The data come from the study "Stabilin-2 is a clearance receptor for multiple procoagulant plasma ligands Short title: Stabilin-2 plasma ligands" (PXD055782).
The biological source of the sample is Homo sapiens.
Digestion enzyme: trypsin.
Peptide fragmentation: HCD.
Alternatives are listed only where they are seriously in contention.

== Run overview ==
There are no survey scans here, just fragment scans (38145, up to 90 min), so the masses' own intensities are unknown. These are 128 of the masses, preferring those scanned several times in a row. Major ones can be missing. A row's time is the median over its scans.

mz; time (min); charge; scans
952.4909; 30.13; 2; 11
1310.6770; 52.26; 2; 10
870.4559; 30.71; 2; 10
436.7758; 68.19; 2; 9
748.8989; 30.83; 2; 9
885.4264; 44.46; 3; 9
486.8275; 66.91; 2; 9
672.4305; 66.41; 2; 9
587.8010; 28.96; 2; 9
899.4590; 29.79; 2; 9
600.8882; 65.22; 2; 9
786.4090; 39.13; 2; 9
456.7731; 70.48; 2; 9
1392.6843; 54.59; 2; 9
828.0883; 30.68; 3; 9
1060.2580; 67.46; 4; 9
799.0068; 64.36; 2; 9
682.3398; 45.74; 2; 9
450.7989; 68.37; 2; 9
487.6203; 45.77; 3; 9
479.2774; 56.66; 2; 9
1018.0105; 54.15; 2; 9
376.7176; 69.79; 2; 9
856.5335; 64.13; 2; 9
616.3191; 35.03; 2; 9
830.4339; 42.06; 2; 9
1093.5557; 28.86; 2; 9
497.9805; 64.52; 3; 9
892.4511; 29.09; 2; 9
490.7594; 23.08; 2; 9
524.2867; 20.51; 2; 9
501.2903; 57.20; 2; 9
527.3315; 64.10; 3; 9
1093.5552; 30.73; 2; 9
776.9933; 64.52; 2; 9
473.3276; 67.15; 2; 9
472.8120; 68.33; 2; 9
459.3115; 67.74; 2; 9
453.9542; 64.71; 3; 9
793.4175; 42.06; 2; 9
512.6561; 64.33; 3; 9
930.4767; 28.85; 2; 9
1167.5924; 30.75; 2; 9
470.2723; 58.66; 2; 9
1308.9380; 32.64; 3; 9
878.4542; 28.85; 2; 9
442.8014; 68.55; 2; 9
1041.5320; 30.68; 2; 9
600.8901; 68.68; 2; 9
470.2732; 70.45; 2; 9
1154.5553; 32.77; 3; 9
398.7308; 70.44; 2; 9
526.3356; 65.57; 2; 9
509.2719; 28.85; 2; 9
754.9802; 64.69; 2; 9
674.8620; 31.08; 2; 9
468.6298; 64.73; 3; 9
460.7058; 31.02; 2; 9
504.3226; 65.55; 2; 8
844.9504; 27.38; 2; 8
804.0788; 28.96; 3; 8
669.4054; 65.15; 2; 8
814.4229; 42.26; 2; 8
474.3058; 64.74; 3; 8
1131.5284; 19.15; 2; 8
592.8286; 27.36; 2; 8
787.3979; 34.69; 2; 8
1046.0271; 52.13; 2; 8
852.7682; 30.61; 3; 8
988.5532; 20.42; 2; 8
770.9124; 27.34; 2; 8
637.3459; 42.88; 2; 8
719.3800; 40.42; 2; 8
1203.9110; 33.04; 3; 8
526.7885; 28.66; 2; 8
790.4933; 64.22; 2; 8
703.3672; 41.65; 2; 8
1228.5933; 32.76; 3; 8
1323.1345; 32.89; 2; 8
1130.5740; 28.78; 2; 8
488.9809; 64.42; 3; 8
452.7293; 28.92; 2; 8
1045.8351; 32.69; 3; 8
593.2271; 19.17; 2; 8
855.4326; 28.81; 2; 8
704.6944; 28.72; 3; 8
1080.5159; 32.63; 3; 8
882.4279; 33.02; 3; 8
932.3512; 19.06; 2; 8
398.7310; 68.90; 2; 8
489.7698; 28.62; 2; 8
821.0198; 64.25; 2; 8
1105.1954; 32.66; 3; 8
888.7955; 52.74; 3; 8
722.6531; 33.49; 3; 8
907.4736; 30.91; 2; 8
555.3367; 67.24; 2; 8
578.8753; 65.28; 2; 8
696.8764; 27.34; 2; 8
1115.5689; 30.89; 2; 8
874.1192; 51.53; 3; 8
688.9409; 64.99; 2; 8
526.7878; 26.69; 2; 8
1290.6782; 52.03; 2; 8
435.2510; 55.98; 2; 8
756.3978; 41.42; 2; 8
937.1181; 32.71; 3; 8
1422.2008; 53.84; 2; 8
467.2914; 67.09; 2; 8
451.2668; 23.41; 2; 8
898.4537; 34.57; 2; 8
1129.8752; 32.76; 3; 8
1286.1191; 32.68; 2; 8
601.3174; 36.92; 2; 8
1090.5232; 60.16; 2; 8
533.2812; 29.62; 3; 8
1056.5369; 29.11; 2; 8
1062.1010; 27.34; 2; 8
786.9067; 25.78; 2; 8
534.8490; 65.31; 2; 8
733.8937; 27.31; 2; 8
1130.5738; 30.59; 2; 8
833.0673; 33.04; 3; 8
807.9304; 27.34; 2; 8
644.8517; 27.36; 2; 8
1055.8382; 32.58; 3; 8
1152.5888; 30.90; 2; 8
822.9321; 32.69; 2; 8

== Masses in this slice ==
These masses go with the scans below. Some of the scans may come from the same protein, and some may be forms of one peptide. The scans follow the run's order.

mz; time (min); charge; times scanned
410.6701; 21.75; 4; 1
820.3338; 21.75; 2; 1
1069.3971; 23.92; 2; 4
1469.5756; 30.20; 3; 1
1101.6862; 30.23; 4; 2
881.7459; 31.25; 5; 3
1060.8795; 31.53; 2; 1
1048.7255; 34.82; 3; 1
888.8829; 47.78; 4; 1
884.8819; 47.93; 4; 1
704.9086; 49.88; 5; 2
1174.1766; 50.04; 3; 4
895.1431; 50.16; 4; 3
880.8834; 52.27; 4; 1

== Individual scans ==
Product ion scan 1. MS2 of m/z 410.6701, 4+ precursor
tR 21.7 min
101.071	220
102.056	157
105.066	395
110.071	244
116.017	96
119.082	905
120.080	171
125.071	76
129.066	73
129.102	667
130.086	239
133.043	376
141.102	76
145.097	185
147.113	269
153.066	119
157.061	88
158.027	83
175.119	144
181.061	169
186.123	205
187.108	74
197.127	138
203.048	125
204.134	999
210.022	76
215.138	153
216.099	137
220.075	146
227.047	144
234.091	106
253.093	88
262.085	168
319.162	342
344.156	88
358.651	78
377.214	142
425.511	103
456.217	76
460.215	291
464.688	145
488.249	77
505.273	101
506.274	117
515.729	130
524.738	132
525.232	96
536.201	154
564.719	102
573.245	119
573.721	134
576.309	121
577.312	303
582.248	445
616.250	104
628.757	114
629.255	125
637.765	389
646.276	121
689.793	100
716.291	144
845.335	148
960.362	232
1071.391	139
Possible sequences:
1. TC(cam)SQDEFRC(cam)HDGK (99%)
Protein: Low-density lipoprotein receptor (LDLR, P01130)
Labelled peaks:
- Q immonium, 101.071
- E immonium, 102.056
- H immonium, 110.071
- F immonium, 120.080
- y(1)-H2O, 129.102
- y(1)-NH3, 130.086
- C(cam) immonium, 133.043
- y(1), 147.113
- y(2)-H2O, 186.123
- y(2)-NH3, 187.108
- y(2), 204.134
- a(2), 234.091
- b(2), 262.085
- y(3), 319.162
- y(4), 456.217
- y(7)^2, 460.215
- y(8)-H2O^2, 515.729
- y(8)^2, 524.738
- y(9)-H2O^2, 573.245
- y(9)^2, 582.248
- y(5), 616.250
- y(10)-NH3^2, 637.765
- y(10)^2, 646.276
- y(11)^2, 689.793

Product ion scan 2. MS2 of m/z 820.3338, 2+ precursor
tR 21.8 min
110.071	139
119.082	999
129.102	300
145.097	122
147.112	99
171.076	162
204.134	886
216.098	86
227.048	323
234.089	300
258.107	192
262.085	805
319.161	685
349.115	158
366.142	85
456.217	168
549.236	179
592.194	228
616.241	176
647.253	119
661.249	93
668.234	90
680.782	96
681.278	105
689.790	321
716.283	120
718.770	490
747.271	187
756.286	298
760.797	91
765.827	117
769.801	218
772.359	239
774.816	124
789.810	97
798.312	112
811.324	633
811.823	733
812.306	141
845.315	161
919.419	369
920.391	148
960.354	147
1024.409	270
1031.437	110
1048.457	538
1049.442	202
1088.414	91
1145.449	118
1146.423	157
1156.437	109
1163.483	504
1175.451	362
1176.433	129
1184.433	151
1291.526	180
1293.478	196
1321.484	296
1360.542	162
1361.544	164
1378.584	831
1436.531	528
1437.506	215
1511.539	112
Same neutral mass as scan 1, at another charge and at about the same time. The peaks in common include that scan's b(2), y(1), y(2), y(3), y(4), y(5) and y(11)^2.
Possible sequences:
1. TC(cam)SQDEFRC(cam)HDGK (99%)
Protein: Low-density lipoprotein receptor (LDLR, P01130)
Labelled peaks:
- H immonium, 110.071
- y(1)-H2O, 129.102
- y(1), 147.112
- y(2), 204.134
- int. SQ, 216.098
- a(2), 234.089
- b(2), 262.085
- y(3), 319.161
- b(3), 349.115
- y(4), 456.217
- b(5), 592.194
- y(5), 616.241
- b(10)^2, 661.249
- y(11)-H2O^2, 680.782
- y(11)-NH3^2, 681.278
- y(11)^2, 689.790
- b(11)^2, 718.770
- b(12)^2, 747.271
- y(12)-H2O^2, 760.797
- y(12)^2, 769.801
- y(6), 772.359
- parent-H2O^2, 811.324
- parent-NH3^2, 811.823
- y(7), 919.419
- b(8), 1024.409
- y(8)-NH3, 1031.437
- y(8), 1048.457
- a(9), 1156.437
- y(9), 1163.483
- b(9), 1184.433
- y(10), 1291.526
- b(10), 1321.484
- y(11)-H2O, 1360.542
- y(11)-NH3, 1361.544
- y(11), 1378.584
- b(11), 1436.531

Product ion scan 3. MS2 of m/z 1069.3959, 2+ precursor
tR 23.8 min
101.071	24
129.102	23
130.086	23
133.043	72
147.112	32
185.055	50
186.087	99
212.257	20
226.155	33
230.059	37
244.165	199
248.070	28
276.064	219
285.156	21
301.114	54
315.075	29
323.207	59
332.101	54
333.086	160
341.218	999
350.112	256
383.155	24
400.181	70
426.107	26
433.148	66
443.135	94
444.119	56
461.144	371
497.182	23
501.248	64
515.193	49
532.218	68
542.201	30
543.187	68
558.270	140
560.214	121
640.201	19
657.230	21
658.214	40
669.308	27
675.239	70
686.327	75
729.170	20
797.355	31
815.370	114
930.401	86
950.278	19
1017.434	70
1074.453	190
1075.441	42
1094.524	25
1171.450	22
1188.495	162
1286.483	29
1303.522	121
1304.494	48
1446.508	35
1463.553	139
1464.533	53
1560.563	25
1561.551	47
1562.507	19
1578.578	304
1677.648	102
Possible sequences:
1. C(cam)DGQVDC(cam)DNGSDEQGC(cam)PPK (99%)
Protein: Low-density lipoprotein receptor (LDLR, P01130)
Labelled peaks:
- Q immonium, 101.071
- y(1)-H2O, 129.102
- y(1)-NH3, 130.086
- a(1), 133.043
- y(1), 147.112
- int. GQ, 186.087
- y(2)-H2O, 226.155
- y(2), 244.165
- a(2), 248.070
- b(2), 276.064
- int. GQV, 285.156
- int. DGQ, 301.114
- b(3)-H2O, 315.075
- y(3)-H2O, 323.207
- b(3), 333.086
- y(3), 341.218
- int. DGQV, 400.181
- a(4), 433.148
- b(4)-H2O, 443.135
- b(4)-NH3, 444.119
- b(4), 461.144
- y(4), 501.248
- a(5), 532.218
- b(5)-H2O, 542.201
- b(5)-NH3, 543.187
- y(5), 558.270
- b(5), 560.214
- b(6)-H2O, 657.230
- b(6)-NH3, 658.214
- y(6)-NH3, 669.308
- b(6), 675.239
- y(6), 686.327
- y(7)-H2O, 797.355
- y(7), 815.370
- y(8), 930.401
- y(9), 1017.434
- y(10), 1074.453
- y(11), 1188.495
- y(12), 1303.522
- y(13), 1463.553
- y(14)-H2O, 1560.563
- y(14)-NH3, 1561.551
- b(14)-H2O, 1562.507
- y(14), 1578.578
- y(15), 1677.648

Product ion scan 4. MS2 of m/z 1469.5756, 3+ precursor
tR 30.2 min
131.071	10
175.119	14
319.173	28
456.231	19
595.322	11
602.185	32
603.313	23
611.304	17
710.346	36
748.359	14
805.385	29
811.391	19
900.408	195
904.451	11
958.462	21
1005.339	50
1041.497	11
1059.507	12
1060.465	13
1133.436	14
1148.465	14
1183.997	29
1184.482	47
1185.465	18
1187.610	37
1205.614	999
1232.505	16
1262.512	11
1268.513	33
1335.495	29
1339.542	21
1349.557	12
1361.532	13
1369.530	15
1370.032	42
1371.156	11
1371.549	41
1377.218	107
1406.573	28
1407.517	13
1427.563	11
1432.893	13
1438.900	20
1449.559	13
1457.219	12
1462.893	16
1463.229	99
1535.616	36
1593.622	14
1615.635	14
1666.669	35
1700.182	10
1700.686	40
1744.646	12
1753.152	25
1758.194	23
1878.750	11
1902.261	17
Possible sequences:
1. C(cam)DGGPDC(cam)KDKSDEEN(deam)C(cam)AVATC(cam)RPDEFQC(cam)SDGNC(cam)IHGSR selected as M+2 (90%)
Protein: Low-density lipoprotein receptor (LDLR, P01130)
Labelled peaks:
- y(1), 175.119
- y(3), 319.173
- y(4), 456.231
- b(6), 602.185
- y(8), 900.408
- b(9), 1005.339
- b(10), 1133.436
- y(19)^2, 1148.465
- y(20)^2, 1183.997
- y(11), 1262.512
- b(12), 1335.495
- b(24)^2, 1370.032
- y(36)^3, 1377.218
- y(24)^2, 1406.573
- parent-H2O^3, 1462.893
- parent-NH3^3, 1463.229
- y(26)^2, 1535.616
- y(14), 1666.669
- y(29)^2, 1700.686
- b(30)-NH3^2, 1744.646
- b(30)^2, 1753.152
- y(30)^2, 1758.194
- y(16), 1878.750
- y(32)^2, 1902.261

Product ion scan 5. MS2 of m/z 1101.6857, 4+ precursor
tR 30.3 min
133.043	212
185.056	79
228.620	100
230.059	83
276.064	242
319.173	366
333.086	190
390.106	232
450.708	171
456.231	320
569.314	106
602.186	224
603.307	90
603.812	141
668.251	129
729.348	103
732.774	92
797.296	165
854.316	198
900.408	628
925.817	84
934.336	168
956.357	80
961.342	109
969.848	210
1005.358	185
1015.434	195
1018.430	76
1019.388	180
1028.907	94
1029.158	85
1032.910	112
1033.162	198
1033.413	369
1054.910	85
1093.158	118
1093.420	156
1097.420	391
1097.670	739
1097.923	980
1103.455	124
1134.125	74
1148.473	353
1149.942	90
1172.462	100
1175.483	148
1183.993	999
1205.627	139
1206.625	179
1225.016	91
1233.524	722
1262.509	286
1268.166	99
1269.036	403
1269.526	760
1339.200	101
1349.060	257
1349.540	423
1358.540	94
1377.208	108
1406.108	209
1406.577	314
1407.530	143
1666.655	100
Possible sequences:
1. C(cam)DGGPDC(cam)KDKSDEENC(cam)AVATC(cam)RPDEFQC(cam)SDGNC(cam)IHGSR (99%)
Protein: Low-density lipoprotein receptor (LDLR, P01130)
Labelled peaks:
- a(1), 133.043
- y(4)^2, 228.620
- b(2), 276.064
- y(3), 319.173
- b(3), 333.086
- b(4), 390.106
- y(8)^2, 450.708
- y(4), 456.231
- y(5), 569.314
- b(6), 602.186
- b(12)^2, 668.251
- y(6), 729.348
- b(13)^2, 732.774
- b(14)^2, 797.296
- b(15)^2, 854.316
- y(8), 900.408
- b(16)-NH3^2, 925.817
- b(16)^2, 934.336
- b(25)^3, 956.357
- b(17)-NH3^2, 961.342
- b(17)^2, 969.848
- b(9), 1005.358
- y(9), 1015.434
- b(18)^2, 1019.388
- b(19)^2, 1054.910
- parent-NH3^4, 1097.420
- parent-NH3^4+i, 1097.670
- y(18)^2, 1097.923
- y(19)^2, 1148.473
- y(20)-NH3^2, 1175.483
- y(20)^2, 1183.993
- y(21)-NH3^2, 1225.016
- y(21)^2, 1233.524
- y(11), 1262.509
- y(32)^3, 1268.166
- y(22)^2, 1269.036
- y(22)^2+i, 1269.526
- y(23)^2, 1349.060
- y(14), 1666.655

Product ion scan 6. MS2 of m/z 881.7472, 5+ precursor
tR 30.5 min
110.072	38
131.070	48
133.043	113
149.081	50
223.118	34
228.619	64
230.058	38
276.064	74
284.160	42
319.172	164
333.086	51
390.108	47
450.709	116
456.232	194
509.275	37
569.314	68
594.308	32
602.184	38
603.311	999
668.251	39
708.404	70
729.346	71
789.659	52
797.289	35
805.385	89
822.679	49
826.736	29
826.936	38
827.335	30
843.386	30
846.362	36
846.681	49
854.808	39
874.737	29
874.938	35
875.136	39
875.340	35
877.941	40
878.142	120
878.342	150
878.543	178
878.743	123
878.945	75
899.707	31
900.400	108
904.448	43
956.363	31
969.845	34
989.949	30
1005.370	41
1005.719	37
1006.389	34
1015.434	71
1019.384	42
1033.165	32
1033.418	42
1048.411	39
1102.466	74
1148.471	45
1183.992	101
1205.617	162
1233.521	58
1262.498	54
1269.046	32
Possible sequences:
1. C(cam)DGGPDC(cam)KDKSDEENC(cam)AVATC(cam)RPDEFQC(cam)SDGNC(cam)IHGSR selected as M+1 (90%)
2. C(cam)DGGPDC(cam)KDKSDEEN(deam)C(cam)AVATC(cam)RPDEFQC(cam)SDGNC(cam)IHGSR (10%)
The extra dalton could be deamidation or an isotope peak.
Protein: Low-density lipoprotein receptor (LDLR, P01130)
Labelled peaks (top candidate):
- H immonium, 110.072
- a(1), 133.043
- y(4)^2, 228.619
- b(2), 276.064
- y(3), 319.172
- b(3), 333.086
- b(4), 390.108
- y(8)^2, 450.709
- y(4), 456.232
- y(5), 569.314
- b(6), 602.184
- b(12)^2, 668.251
- y(6), 729.346
- y(20)^3, 789.659
- b(14)^2, 797.289
- y(21)^3, 822.679
- y(7), 843.386
- y(22)^3, 846.362
- parent-H2O^5, 877.941
- parent-NH3^5, 878.142
- parent-NH3^5+i, 878.342
- parent-NH3^5+2i, 878.543
- parent-NH3^5+3i, 878.743
- y(23)^3, 899.707
- y(8), 900.400
- b(25)^3, 956.363
- b(17)^2, 969.845
- y(9), 1015.434
- b(18)^2, 1019.384
- y(10), 1102.466
- y(19)^2, 1148.471
- y(20)^2, 1183.992
- y(21)^2, 1233.521
- y(11), 1262.498
- y(22)^2, 1269.046

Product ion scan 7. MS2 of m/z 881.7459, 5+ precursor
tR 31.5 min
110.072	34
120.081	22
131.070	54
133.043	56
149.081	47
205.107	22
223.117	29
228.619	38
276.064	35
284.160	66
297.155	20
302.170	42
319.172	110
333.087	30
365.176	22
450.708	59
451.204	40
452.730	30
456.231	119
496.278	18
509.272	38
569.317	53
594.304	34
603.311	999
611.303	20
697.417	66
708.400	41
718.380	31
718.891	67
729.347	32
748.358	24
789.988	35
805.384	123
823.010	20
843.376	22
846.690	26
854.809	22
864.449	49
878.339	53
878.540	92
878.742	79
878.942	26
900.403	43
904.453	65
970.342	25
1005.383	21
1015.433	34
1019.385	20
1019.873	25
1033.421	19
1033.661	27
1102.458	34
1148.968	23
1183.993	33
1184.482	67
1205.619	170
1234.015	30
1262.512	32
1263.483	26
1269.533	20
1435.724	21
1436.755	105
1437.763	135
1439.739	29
Possible sequences:
1. C(cam)DGGPDC(cam)KDKSDEENC(cam)AVATC(cam)RPDEFQ(deam)C(cam)SDGNC(cam)IHGSR (45%)
2. C(cam)DGGPDC(cam)KDKSDEEN(deam)C(cam)AVATC(cam)RPDEFQC(cam)SDGNC(cam)IHGSR (15%)
3. C(cam)DGGPDC(cam)KDKSDEENC(cam)AVATC(cam)R(cit)PDEFQC(cam)SDGNC(cam)IHGSR (5%)
The doubt is over which residue is modified.
Protein: Low-density lipoprotein receptor (LDLR, P01130), if the peptide is right
Labelled peaks (top candidate):
- H immonium, 110.072
- F immonium, 120.081
- a(1), 133.043
- y(4)^2, 228.619
- b(2), 276.064
- y(3), 319.172
- b(3), 333.087
- y(6)^2, 365.176
- y(8)^2, 450.708
- y(4), 456.231
- y(5), 569.317
- y(6), 729.347
- y(20)^3, 789.988
- y(21)^3, 823.010
- y(7), 843.376
- y(22)^3, 846.690
- parent-NH3^5, 878.339
- parent-NH3^5+i, 878.540
- parent-NH3^5+2i, 878.742
- parent-NH3^5+3i, 878.942
- y(8), 900.403
- b(26)^3, 1005.383
- y(9), 1015.433
- b(18)^2, 1019.385
- y(10), 1102.458
- y(19)^2, 1148.968
- y(20)^2, 1184.482
- y(21)^2, 1234.015
- y(11), 1262.512
- b(22)^2, 1263.483
- y(22)^2, 1269.533

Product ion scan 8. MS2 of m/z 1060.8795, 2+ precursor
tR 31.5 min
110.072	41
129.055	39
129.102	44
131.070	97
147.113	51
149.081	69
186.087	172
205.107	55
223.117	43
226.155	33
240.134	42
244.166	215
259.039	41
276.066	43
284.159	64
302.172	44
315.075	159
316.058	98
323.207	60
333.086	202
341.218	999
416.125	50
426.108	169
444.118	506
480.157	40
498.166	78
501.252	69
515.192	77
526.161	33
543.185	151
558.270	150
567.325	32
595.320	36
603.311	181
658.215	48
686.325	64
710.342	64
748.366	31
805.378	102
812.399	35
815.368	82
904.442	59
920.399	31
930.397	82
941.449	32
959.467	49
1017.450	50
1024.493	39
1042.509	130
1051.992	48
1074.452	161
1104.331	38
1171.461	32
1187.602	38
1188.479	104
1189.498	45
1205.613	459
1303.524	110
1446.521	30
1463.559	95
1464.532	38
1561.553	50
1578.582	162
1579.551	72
Relative to scan 3, the neutral mass is about 17.03 Da lighter. Recurring here: scan 3's y(5), y(6), y(7), y(8), y(10), y(12), y(13) and y(14). Moved by the same mass: that scan's b(4) to 444.118, b(5) to 543.185, b(6) to 658.215.
Possible sequences:
1. C(cam)DGQ(-nh3)VDC(cam)DNGSDEQGC(cam)PPK (75%)
Protein: Low-density lipoprotein receptor (LDLR, P01130), if the peptide is right
Labelled peaks:
- y(1)-H2O, 129.102
- y(1), 147.113
- int. QG, 186.087
- y(2)-H2O, 226.155
- y(2), 244.166
- b(2), 276.066
- b(3)-H2O, 315.075
- y(3)-H2O, 323.207
- b(3), 333.086
- y(3), 341.218
- a(4), 416.125
- b(4)-H2O, 426.108
- b(4), 444.118
- y(4), 501.252
- a(5), 515.192
- b(5)-NH3, 526.161
- b(5), 543.185
- y(5), 558.270
- b(6), 658.215
- y(6), 686.325
- y(7), 815.368
- y(8), 930.397
- y(10), 1074.452
- b(10), 1104.331
- y(11)-NH3, 1171.461
- y(12), 1303.524
- y(13)-NH3, 1446.521
- y(13), 1463.559
- y(14)-NH3, 1561.553
- y(14), 1578.582

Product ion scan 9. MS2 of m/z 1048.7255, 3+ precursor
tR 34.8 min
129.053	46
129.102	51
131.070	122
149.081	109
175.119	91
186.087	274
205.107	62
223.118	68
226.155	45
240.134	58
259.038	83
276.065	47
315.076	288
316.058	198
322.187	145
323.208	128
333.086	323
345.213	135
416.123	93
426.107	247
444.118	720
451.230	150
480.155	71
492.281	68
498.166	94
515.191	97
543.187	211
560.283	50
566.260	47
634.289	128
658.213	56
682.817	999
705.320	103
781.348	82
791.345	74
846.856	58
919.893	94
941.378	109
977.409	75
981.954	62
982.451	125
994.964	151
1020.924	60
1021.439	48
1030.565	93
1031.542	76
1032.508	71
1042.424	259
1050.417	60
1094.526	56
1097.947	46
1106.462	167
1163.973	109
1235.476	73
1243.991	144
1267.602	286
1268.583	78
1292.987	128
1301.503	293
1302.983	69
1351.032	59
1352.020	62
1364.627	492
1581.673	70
Possible sequences:
1. C(pyrocam)DGQVDC(cam)DNGSDEQGC(cam)PPKTC(cam)SQDEFR (75%)
Protein: Low-density lipoprotein receptor (LDLR, P01130), if the peptide is right
Labelled peaks:
- y(1), 175.119
- int. GQ, 186.087
- int. PK, 226.155
- b(2), 259.038
- int. DC(cam), 276.065
- b(3), 316.058
- y(2), 322.187
- int. PPK, 323.208
- a(4), 416.123
- b(4)-H2O, 426.107
- b(4), 444.118
- y(3), 451.230
- a(5), 515.191
- b(5), 543.187
- y(4), 566.260
- y(10)^2, 634.289
- b(6), 658.213
- y(11)^2, 682.817
- y(6), 781.348
- y(13)^2, 791.345
- y(14)-NH3^2, 846.856
- y(15)^2, 919.893
- y(7), 941.378
- y(16)^2, 977.409
- y(17)^2, 1020.924
- y(8), 1042.424
- y(19)-NH3^2, 1097.947
- y(19)^2, 1106.462
- y(20)^2, 1163.973
- y(21)-NH3^2, 1235.476
- y(21)^2, 1243.991
- y(22)-NH3^2, 1292.987
- y(22)^2, 1301.503
- y(23)^2, 1351.032
- y(11), 1364.627
- y(13), 1581.673

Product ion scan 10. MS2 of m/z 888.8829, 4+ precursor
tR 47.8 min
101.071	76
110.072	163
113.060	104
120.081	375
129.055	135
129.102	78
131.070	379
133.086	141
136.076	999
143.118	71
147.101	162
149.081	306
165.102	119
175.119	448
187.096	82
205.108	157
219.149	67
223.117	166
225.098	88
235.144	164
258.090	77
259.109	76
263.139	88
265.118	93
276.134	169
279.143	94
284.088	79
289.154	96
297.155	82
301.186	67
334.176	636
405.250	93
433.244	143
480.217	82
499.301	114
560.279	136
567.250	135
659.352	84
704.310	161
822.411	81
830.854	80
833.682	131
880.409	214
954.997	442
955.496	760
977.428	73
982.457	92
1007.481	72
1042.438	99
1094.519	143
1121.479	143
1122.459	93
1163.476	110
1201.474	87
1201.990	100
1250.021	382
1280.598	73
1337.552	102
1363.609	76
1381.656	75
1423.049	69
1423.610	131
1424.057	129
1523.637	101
Possible sequences:
1. GLYVFQGDSSPC(cam)SAFEFHC(cam)LSGEC(cam)IHSSW(diox)R (85%)
Protein: Low-density lipoprotein receptor (LDLR, P01130)
Labelled peaks:
- Q immonium, 101.071
- H immonium, 110.072
- F immonium, 120.081
- Y immonium, 136.076
- a(2), 143.118
- y(1), 175.119
- int. HS, 225.098
- int. YV-CO, 235.144
- int. PC(cam), 258.090
- int. YV, 263.139
- int. FQ, 276.134
- b(3), 334.176
- a(4), 405.250
- b(4), 433.244
- y(3), 480.217
- y(4), 567.250
- y(5), 704.310
- y(13)^2, 830.854
- y(20)^3, 833.682
- b(8), 880.409
- y(7), 977.428
- y(16)^2, 1042.438
- y(18)^2, 1121.479
- y(9), 1163.476
- y(19)^2, 1201.474
- y(20)^2, 1250.021
- y(11), 1363.609
- y(24)^2, 1423.049
- y(12), 1523.637

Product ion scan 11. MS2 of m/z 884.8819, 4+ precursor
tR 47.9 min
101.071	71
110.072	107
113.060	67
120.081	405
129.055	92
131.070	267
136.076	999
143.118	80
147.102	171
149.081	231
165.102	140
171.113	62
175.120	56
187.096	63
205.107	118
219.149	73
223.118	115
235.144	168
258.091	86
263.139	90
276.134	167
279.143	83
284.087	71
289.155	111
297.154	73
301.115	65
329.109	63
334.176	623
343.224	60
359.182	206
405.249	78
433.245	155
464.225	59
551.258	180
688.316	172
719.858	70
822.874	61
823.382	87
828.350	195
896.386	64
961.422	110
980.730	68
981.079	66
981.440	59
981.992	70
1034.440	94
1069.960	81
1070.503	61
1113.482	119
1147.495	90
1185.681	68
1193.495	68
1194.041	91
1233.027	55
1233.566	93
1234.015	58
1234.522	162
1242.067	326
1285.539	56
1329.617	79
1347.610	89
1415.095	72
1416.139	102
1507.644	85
Relative to scan 10, the neutral mass is about 16.00 Da lighter. Shared peaks include scan 10's b(3), b(4) and y(1). Shifted by that mass: scan 10's y(3) to 464.225, y(4) to 551.258, y(5) to 688.316, y(7) to 961.422, y(9) to 1147.495.
Possible sequences:
1. GLYVFQGDSSPC(cam)SAFEFHC(cam)LSGEC(cam)IHSSW(ox)R (75%)
Protein: Low-density lipoprotein receptor (LDLR, P01130), if the peptide is right
Labelled peaks:
- Q immonium, 101.071
- H immonium, 110.072
- F immonium, 120.081
- Y immonium, 136.076
- a(2), 143.118
- b(2), 171.113
- y(1), 175.120
- int. YV-CO, 235.144
- int. PC(cam), 258.091
- int. YV, 263.139
- y(4)^2, 276.134
- int. QGD, 301.115
- b(3), 334.176
- y(2)-H2O, 359.182
- a(4), 405.249
- b(4), 433.245
- y(3), 464.225
- y(4), 551.258
- y(5), 688.316
- y(20)^3, 828.350
- y(14)^2, 896.386
- y(7), 961.422
- y(16)^2, 1034.440
- y(17)^2, 1069.960
- y(18)^2, 1113.482
- y(9), 1147.495
- y(19)^2, 1193.495
- y(20)-H2O^2, 1233.027
- y(10), 1234.522
- y(21)^2, 1285.539
- y(11)-H2O, 1329.617
- y(11), 1347.610
- y(12), 1507.644

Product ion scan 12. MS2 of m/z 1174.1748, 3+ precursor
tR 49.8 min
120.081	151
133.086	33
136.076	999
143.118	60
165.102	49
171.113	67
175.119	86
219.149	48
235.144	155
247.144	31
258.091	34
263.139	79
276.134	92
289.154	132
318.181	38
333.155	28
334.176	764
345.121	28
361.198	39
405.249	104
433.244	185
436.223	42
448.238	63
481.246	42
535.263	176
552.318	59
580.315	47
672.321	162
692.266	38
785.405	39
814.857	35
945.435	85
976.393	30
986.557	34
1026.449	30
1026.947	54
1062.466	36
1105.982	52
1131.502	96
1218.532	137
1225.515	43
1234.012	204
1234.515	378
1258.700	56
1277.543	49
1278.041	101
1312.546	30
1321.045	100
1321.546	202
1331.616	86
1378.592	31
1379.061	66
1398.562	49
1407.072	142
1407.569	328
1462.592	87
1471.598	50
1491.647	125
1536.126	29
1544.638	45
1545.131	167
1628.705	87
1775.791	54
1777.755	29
Relative to scan 10, this peptide measures about 32.00 Da lighter. The peaks in common include scan 10's b(3), b(4) and y(1). Moved by the same mass: that scan's y(4) to 535.263, y(5) to 672.321, y(7) to 945.435, y(9) to 1131.502, y(11) to 1331.616.
Possible sequences:
1. GLYVFQGDSSPC(cam)SAFEFHC(cam)LSGEC(cam)IHSSWR (99%)
Protein: Low-density lipoprotein receptor (LDLR, P01130)
Labelled peaks:
- F immonium, 120.081
- Y immonium, 136.076
- a(2), 143.118
- b(2), 171.113
- y(1), 175.119
- int. VF-CO, 219.149
- int. YV-CO, 235.144
- int. VF, 247.144
- int. PC(cam), 258.091
- int. YV, 263.139
- int. FQ, 276.134
- int. FQG, 333.155
- b(3), 334.176
- int. SPC(cam), 345.121
- y(2), 361.198
- a(4), 405.249
- b(4), 433.244
- y(4), 535.263
- a(5), 552.318
- b(5), 580.315
- y(5), 672.321
- int. PC(cam)SAFE, 692.266
- y(6), 785.405
- y(13)^2, 814.857
- y(7), 945.435
- y(16)^2, 1026.449
- y(16)^2+i, 1026.947
- y(9), 1131.502
- y(10), 1218.532
- y(20)-NH3^2, 1225.515
- y(20)^2, 1234.012
- y(20)^2+i, 1234.515
- y(21)^2, 1277.543
- y(21)^2+i, 1278.041
- y(22)-NH3^2, 1312.546
- y(22)^2, 1321.045
- y(22)^2+i, 1321.546
- y(11), 1331.616
- y(24)-NH3^2, 1398.562
- y(24)^2, 1407.072
- y(24)^2+i, 1407.569
- y(25)-NH3^2, 1462.592
- y(12), 1491.647
- y(26)-NH3^2, 1536.126
- y(26)^2, 1544.638
- y(13), 1628.705
- y(14), 1775.791

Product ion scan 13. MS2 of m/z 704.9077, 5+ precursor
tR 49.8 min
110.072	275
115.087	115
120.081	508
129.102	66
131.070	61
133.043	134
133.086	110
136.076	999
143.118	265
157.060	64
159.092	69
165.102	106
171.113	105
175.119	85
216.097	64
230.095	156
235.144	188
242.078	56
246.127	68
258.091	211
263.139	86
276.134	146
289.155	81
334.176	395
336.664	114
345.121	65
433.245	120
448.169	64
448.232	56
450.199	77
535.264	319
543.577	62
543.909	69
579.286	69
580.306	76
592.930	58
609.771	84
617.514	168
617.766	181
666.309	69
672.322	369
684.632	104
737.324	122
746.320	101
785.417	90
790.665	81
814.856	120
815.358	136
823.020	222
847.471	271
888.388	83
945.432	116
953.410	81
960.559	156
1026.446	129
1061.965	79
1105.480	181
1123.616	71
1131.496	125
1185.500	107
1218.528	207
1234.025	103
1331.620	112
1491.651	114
Same neutral mass as scan 12, in a different charge state and at about the same time. Shared peaks include scan 12's y(7), y(9), y(10), y(11), y(12), y(13)^2, y(16)^2 and y(20)^2.
Possible sequences:
1. GLYVFQGDSSPC(cam)SAFEFHC(cam)LSGEC(cam)IHSSWR (99%)
Protein: Low-density lipoprotein receptor (LDLR, P01130)
Labelled peaks:
- H immonium, 110.072
- F immonium, 120.081
- C(cam) immonium, 133.043
- Y immonium, 136.076
- a(2), 143.118
- W immonium, 159.092
- b(2), 171.113
- y(1), 175.119
- int. PC(cam)-CO, 230.095
- int. YV-CO, 235.144
- int. PC(cam), 258.091
- int. YV, 263.139
- int. FQ, 276.134
- b(3), 334.176
- y(5)^2, 336.664
- int. SPC(cam), 345.121
- b(4), 433.245
- y(3), 448.232
- y(4), 535.264
- y(13)^3, 543.577
- y(13)^3+i, 543.909
- b(5), 580.306
- y(10)^2, 609.771
- y(11)^2, 666.309
- y(5), 672.322
- y(16)^3, 684.632
- y(18)^3, 737.324
- y(12)^2, 746.320
- y(6), 785.417
- y(19)^3, 790.665
- y(13)^2, 814.856
- y(13)^2+i, 815.358
- y(20)^3, 823.020
- y(14)^2, 888.388
- y(7), 945.432
- y(16)^2, 1026.446
- y(17)^2, 1061.965
- y(18)^2, 1105.480
- y(9), 1131.496
- y(19)^2, 1185.500
- y(10), 1218.528
- y(20)^2, 1234.025
- y(11), 1331.620
- y(12), 1491.651

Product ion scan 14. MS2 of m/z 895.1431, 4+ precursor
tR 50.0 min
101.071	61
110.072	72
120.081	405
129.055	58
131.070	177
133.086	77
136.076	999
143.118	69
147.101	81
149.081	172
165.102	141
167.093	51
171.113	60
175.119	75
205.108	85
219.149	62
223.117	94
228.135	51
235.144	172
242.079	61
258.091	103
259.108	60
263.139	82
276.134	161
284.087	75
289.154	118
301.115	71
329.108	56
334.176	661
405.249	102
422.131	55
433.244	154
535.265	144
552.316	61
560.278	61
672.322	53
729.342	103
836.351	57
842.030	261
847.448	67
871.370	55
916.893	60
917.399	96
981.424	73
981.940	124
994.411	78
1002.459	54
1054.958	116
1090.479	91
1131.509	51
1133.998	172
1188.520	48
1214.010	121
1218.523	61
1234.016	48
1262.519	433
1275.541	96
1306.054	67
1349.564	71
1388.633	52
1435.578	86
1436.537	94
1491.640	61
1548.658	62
Compared with scan 12, the neutral mass is about 57.04 Da heavier. The peaks in common include scan 12's b(2), b(3), b(4), y(1) and y(4). Moved by the same mass, divided by the ion's charge: that scan's y(7) to 1002.459, y(9) to 1188.520, y(11) to 1388.633, y(12) to 1548.658, y(16)^2 to 1054.958.
Possible sequences:
1. GLYVFQGDSSPC(cam)SAFEFHC(cam)LSGEC(cam)IH(cam)SSWR (70%)
Protein: Low-density lipoprotein receptor (LDLR, P01130), if the peptide is right
Labelled peaks:
- Q immonium, 101.071
- H immonium, 110.072
- F immonium, 120.081
- Y immonium, 136.076
- a(2), 143.118
- b(2), 171.113
- y(1), 175.119
- int. YV-CO, 235.144
- int. PC(cam), 258.091
- int. YV, 263.139
- int. FQ, 276.134
- int. QGD, 301.115
- b(3), 334.176
- a(4), 405.249
- b(4), 433.244
- y(4), 535.265
- y(5), 729.342
- y(20)^3, 842.030
- y(14)^2, 916.893
- y(14)^2+i, 917.399
- y(15)^2, 981.424
- y(7), 1002.459
- y(16)^2, 1054.958
- y(17)^2, 1090.479
- y(8), 1131.509
- y(18)^2, 1133.998
- y(9), 1188.520
- y(19)^2, 1214.010
- y(20)^2, 1262.519
- y(10), 1275.541
- y(21)^2, 1306.054
- y(22)^2, 1349.564
- y(11), 1388.633
- y(24)^2, 1435.578
- y(12), 1548.658

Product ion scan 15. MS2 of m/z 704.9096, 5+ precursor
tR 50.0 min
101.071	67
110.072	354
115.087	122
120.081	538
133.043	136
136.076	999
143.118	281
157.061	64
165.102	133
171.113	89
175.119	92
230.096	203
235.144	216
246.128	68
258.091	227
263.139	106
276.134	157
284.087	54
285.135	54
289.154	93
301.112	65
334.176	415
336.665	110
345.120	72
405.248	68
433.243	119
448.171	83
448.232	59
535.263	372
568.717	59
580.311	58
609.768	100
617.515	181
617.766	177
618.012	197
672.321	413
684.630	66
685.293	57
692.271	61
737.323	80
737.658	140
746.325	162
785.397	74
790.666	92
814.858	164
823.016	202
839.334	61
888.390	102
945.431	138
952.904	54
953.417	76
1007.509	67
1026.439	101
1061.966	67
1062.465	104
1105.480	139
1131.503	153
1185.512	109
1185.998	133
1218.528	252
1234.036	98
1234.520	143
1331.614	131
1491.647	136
Same neutral mass as scan 12, at another charge and at about the same time. The peaks in common include scan 12's y(7), y(9), y(10), y(11), y(12), y(13)^2, y(16)^2 and y(20)^2.
Possible sequences:
1. GLYVFQGDSSPC(cam)SAFEFHC(cam)LSGEC(cam)IHSSWR (99%)
Protein: Low-density lipoprotein receptor (LDLR, P01130)
Labelled peaks:
- Q immonium, 101.071
- H immonium, 110.072
- F immonium, 120.081
- C(cam) immonium, 133.043
- Y immonium, 136.076
- a(2), 143.118
- b(2), 171.113
- y(1), 175.119
- int. PC(cam)-CO, 230.096
- int. YV-CO, 235.144
- int. PC(cam), 258.091
- int. YV, 263.139
- int. FQ, 276.134
- int. FH, 285.135
- int. QGD, 301.112
- b(3), 334.176
- y(5)^2, 336.665
- int. SPC(cam), 345.120
- a(4), 405.248
- b(4), 433.243
- y(3), 448.232
- y(4), 535.263
- b(5), 580.311
- y(10)^2, 609.768
- y(5), 672.321
- y(16)^3, 684.630
- int. PC(cam)SAFE, 692.271
- y(18)^3, 737.323
- y(18)^3+i, 737.658
- y(12)^2, 746.325
- y(6), 785.397
- y(19)^3, 790.666
- y(13)^2, 814.858
- y(20)^3, 823.016
- y(14)^2, 888.390
- y(7), 945.431
- y(15)^2, 952.904
- y(16)^2, 1026.439
- y(17)^2, 1061.966
- y(17)^2+i, 1062.465
- y(18)^2, 1105.480
- y(9), 1131.503
- y(10), 1218.528
- y(20)^2, 1234.036
- y(11), 1331.614
- y(12), 1491.647

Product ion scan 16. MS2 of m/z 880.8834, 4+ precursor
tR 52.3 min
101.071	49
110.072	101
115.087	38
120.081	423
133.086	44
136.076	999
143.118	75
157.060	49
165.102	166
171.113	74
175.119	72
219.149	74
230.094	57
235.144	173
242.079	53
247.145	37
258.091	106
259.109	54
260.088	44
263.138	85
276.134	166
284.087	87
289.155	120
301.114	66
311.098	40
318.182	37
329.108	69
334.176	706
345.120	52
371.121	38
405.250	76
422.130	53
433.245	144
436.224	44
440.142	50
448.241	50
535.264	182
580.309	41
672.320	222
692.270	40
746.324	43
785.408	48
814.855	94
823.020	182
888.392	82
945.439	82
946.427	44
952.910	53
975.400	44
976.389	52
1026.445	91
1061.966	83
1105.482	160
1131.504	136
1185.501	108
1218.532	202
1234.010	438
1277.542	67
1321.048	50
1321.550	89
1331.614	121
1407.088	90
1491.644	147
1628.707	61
The same neutral mass as scan 12, at another charge, but 2 min later. Shared peaks include scan 12's y(12), y(13), y(13)^2, y(16)^2, y(20)^2, y(21)^2, y(22)^2 and y(24)^2.
Possible sequences:
1. GLYVFQGDSSPC(cam)SAFEFHC(cam)LSGEC(cam)IHSSWR (99%)
Protein: Low-density lipoprotein receptor (LDLR, P01130)
Labelled peaks:
- Q immonium, 101.071
- H immonium, 110.072
- F immonium, 120.081
- Y immonium, 136.076
- a(2), 143.118
- b(2), 171.113
- y(1), 175.119
- int. VF-CO, 219.149
- int. PC(cam)-CO, 230.094
- int. YV-CO, 235.144
- int. GDS-H2O, 242.079
- int. VF, 247.145
- int. PC(cam), 258.091
- int. GDS, 260.088
- int. YV, 263.138
- int. FQ, 276.134
- int. QGD, 301.114
- b(3), 334.176
- int. SPC(cam), 345.120
- a(4), 405.250
- b(4), 433.245
- y(4), 535.264
- b(5), 580.309
- y(5), 672.320
- int. PC(cam)SAFE, 692.270
- y(12)^2, 746.324
- y(6), 785.408
- y(13)^2, 814.855
- y(20)^3, 823.020
- y(14)^2, 888.392
- y(7), 945.439
- y(15)^2, 952.910
- y(16)^2, 1026.445
- y(17)^2, 1061.966
- y(18)^2, 1105.482
- y(9), 1131.504
- y(19)^2, 1185.501
- y(10), 1218.532
- y(20)^2, 1234.010
- y(21)^2, 1277.542
- y(22)^2, 1321.048
- y(22)^2+i, 1321.550
- y(11), 1331.614
- y(24)^2, 1407.088
- y(12), 1491.644
- y(13), 1628.707

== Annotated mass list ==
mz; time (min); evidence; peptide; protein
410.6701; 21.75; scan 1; TC(cam)SQDEFRC(cam)HDGK; LDLR
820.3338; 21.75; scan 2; TC(cam)SQDEFRC(cam)HDGK; LDLR
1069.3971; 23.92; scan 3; C(cam)DGQVDC(cam)DNGSDEQGC(cam)PPK; LDLR
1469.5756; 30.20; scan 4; C(cam)DGGPDC(cam)KDKSDEEN(deam)C(cam)AVATC(cam)RPDEFQC(cam)SDGNC(cam)IHGSR selected as M+2; LDLR
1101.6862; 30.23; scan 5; C(cam)DGGPDC(cam)KDKSDEENC(cam)AVATC(cam)RPDEFQC(cam)SDGNC(cam)IHGSR; LDLR
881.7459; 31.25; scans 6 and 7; C(cam)DGGPDC(cam)KDKSDEENC(cam)AVATC(cam)RPDEFQC(cam)SDGNC(cam)IHGSR selected as M+1; LDLR
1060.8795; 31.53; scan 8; C(cam)DGQ(-nh3)VDC(cam)DNGSDEQGC(cam)PPK (uncertain); LDLR, if the peptide is right
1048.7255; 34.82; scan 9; C(pyrocam)DGQVDC(cam)DNGSDEQGC(cam)PPKTC(cam)SQDEFR (uncertain); LDLR, if the peptide is right
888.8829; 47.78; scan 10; GLYVFQGDSSPC(cam)SAFEFHC(cam)LSGEC(cam)IHSSW(diox)R; LDLR
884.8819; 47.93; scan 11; GLYVFQGDSSPC(cam)SAFEFHC(cam)LSGEC(cam)IHSSW(ox)R (uncertain); LDLR, if the peptide is right
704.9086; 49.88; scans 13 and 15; GLYVFQGDSSPC(cam)SAFEFHC(cam)LSGEC(cam)IHSSWR; LDLR
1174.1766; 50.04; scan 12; GLYVFQGDSSPC(cam)SAFEFHC(cam)LSGEC(cam)IHSSWR; LDLR
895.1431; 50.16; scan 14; GLYVFQGDSSPC(cam)SAFEFHC(cam)LSGEC(cam)IH(cam)SSWR (uncertain); LDLR, if the peptide is right
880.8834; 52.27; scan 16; GLYVFQGDSSPC(cam)SAFEFHC(cam)LSGEC(cam)IHSSWR; LDLR

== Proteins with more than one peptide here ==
- Scans 1, 2, 3, 4, 5, 6, 10, 12, 13, 15 and 16: 4 peptides of Low-density lipoprotein receptor (LDLR, P01130). These scans cover residues 89-120 and 186-253 of its 860 residues. Scans 7, 8, 9, 11 and 14 may belong here too.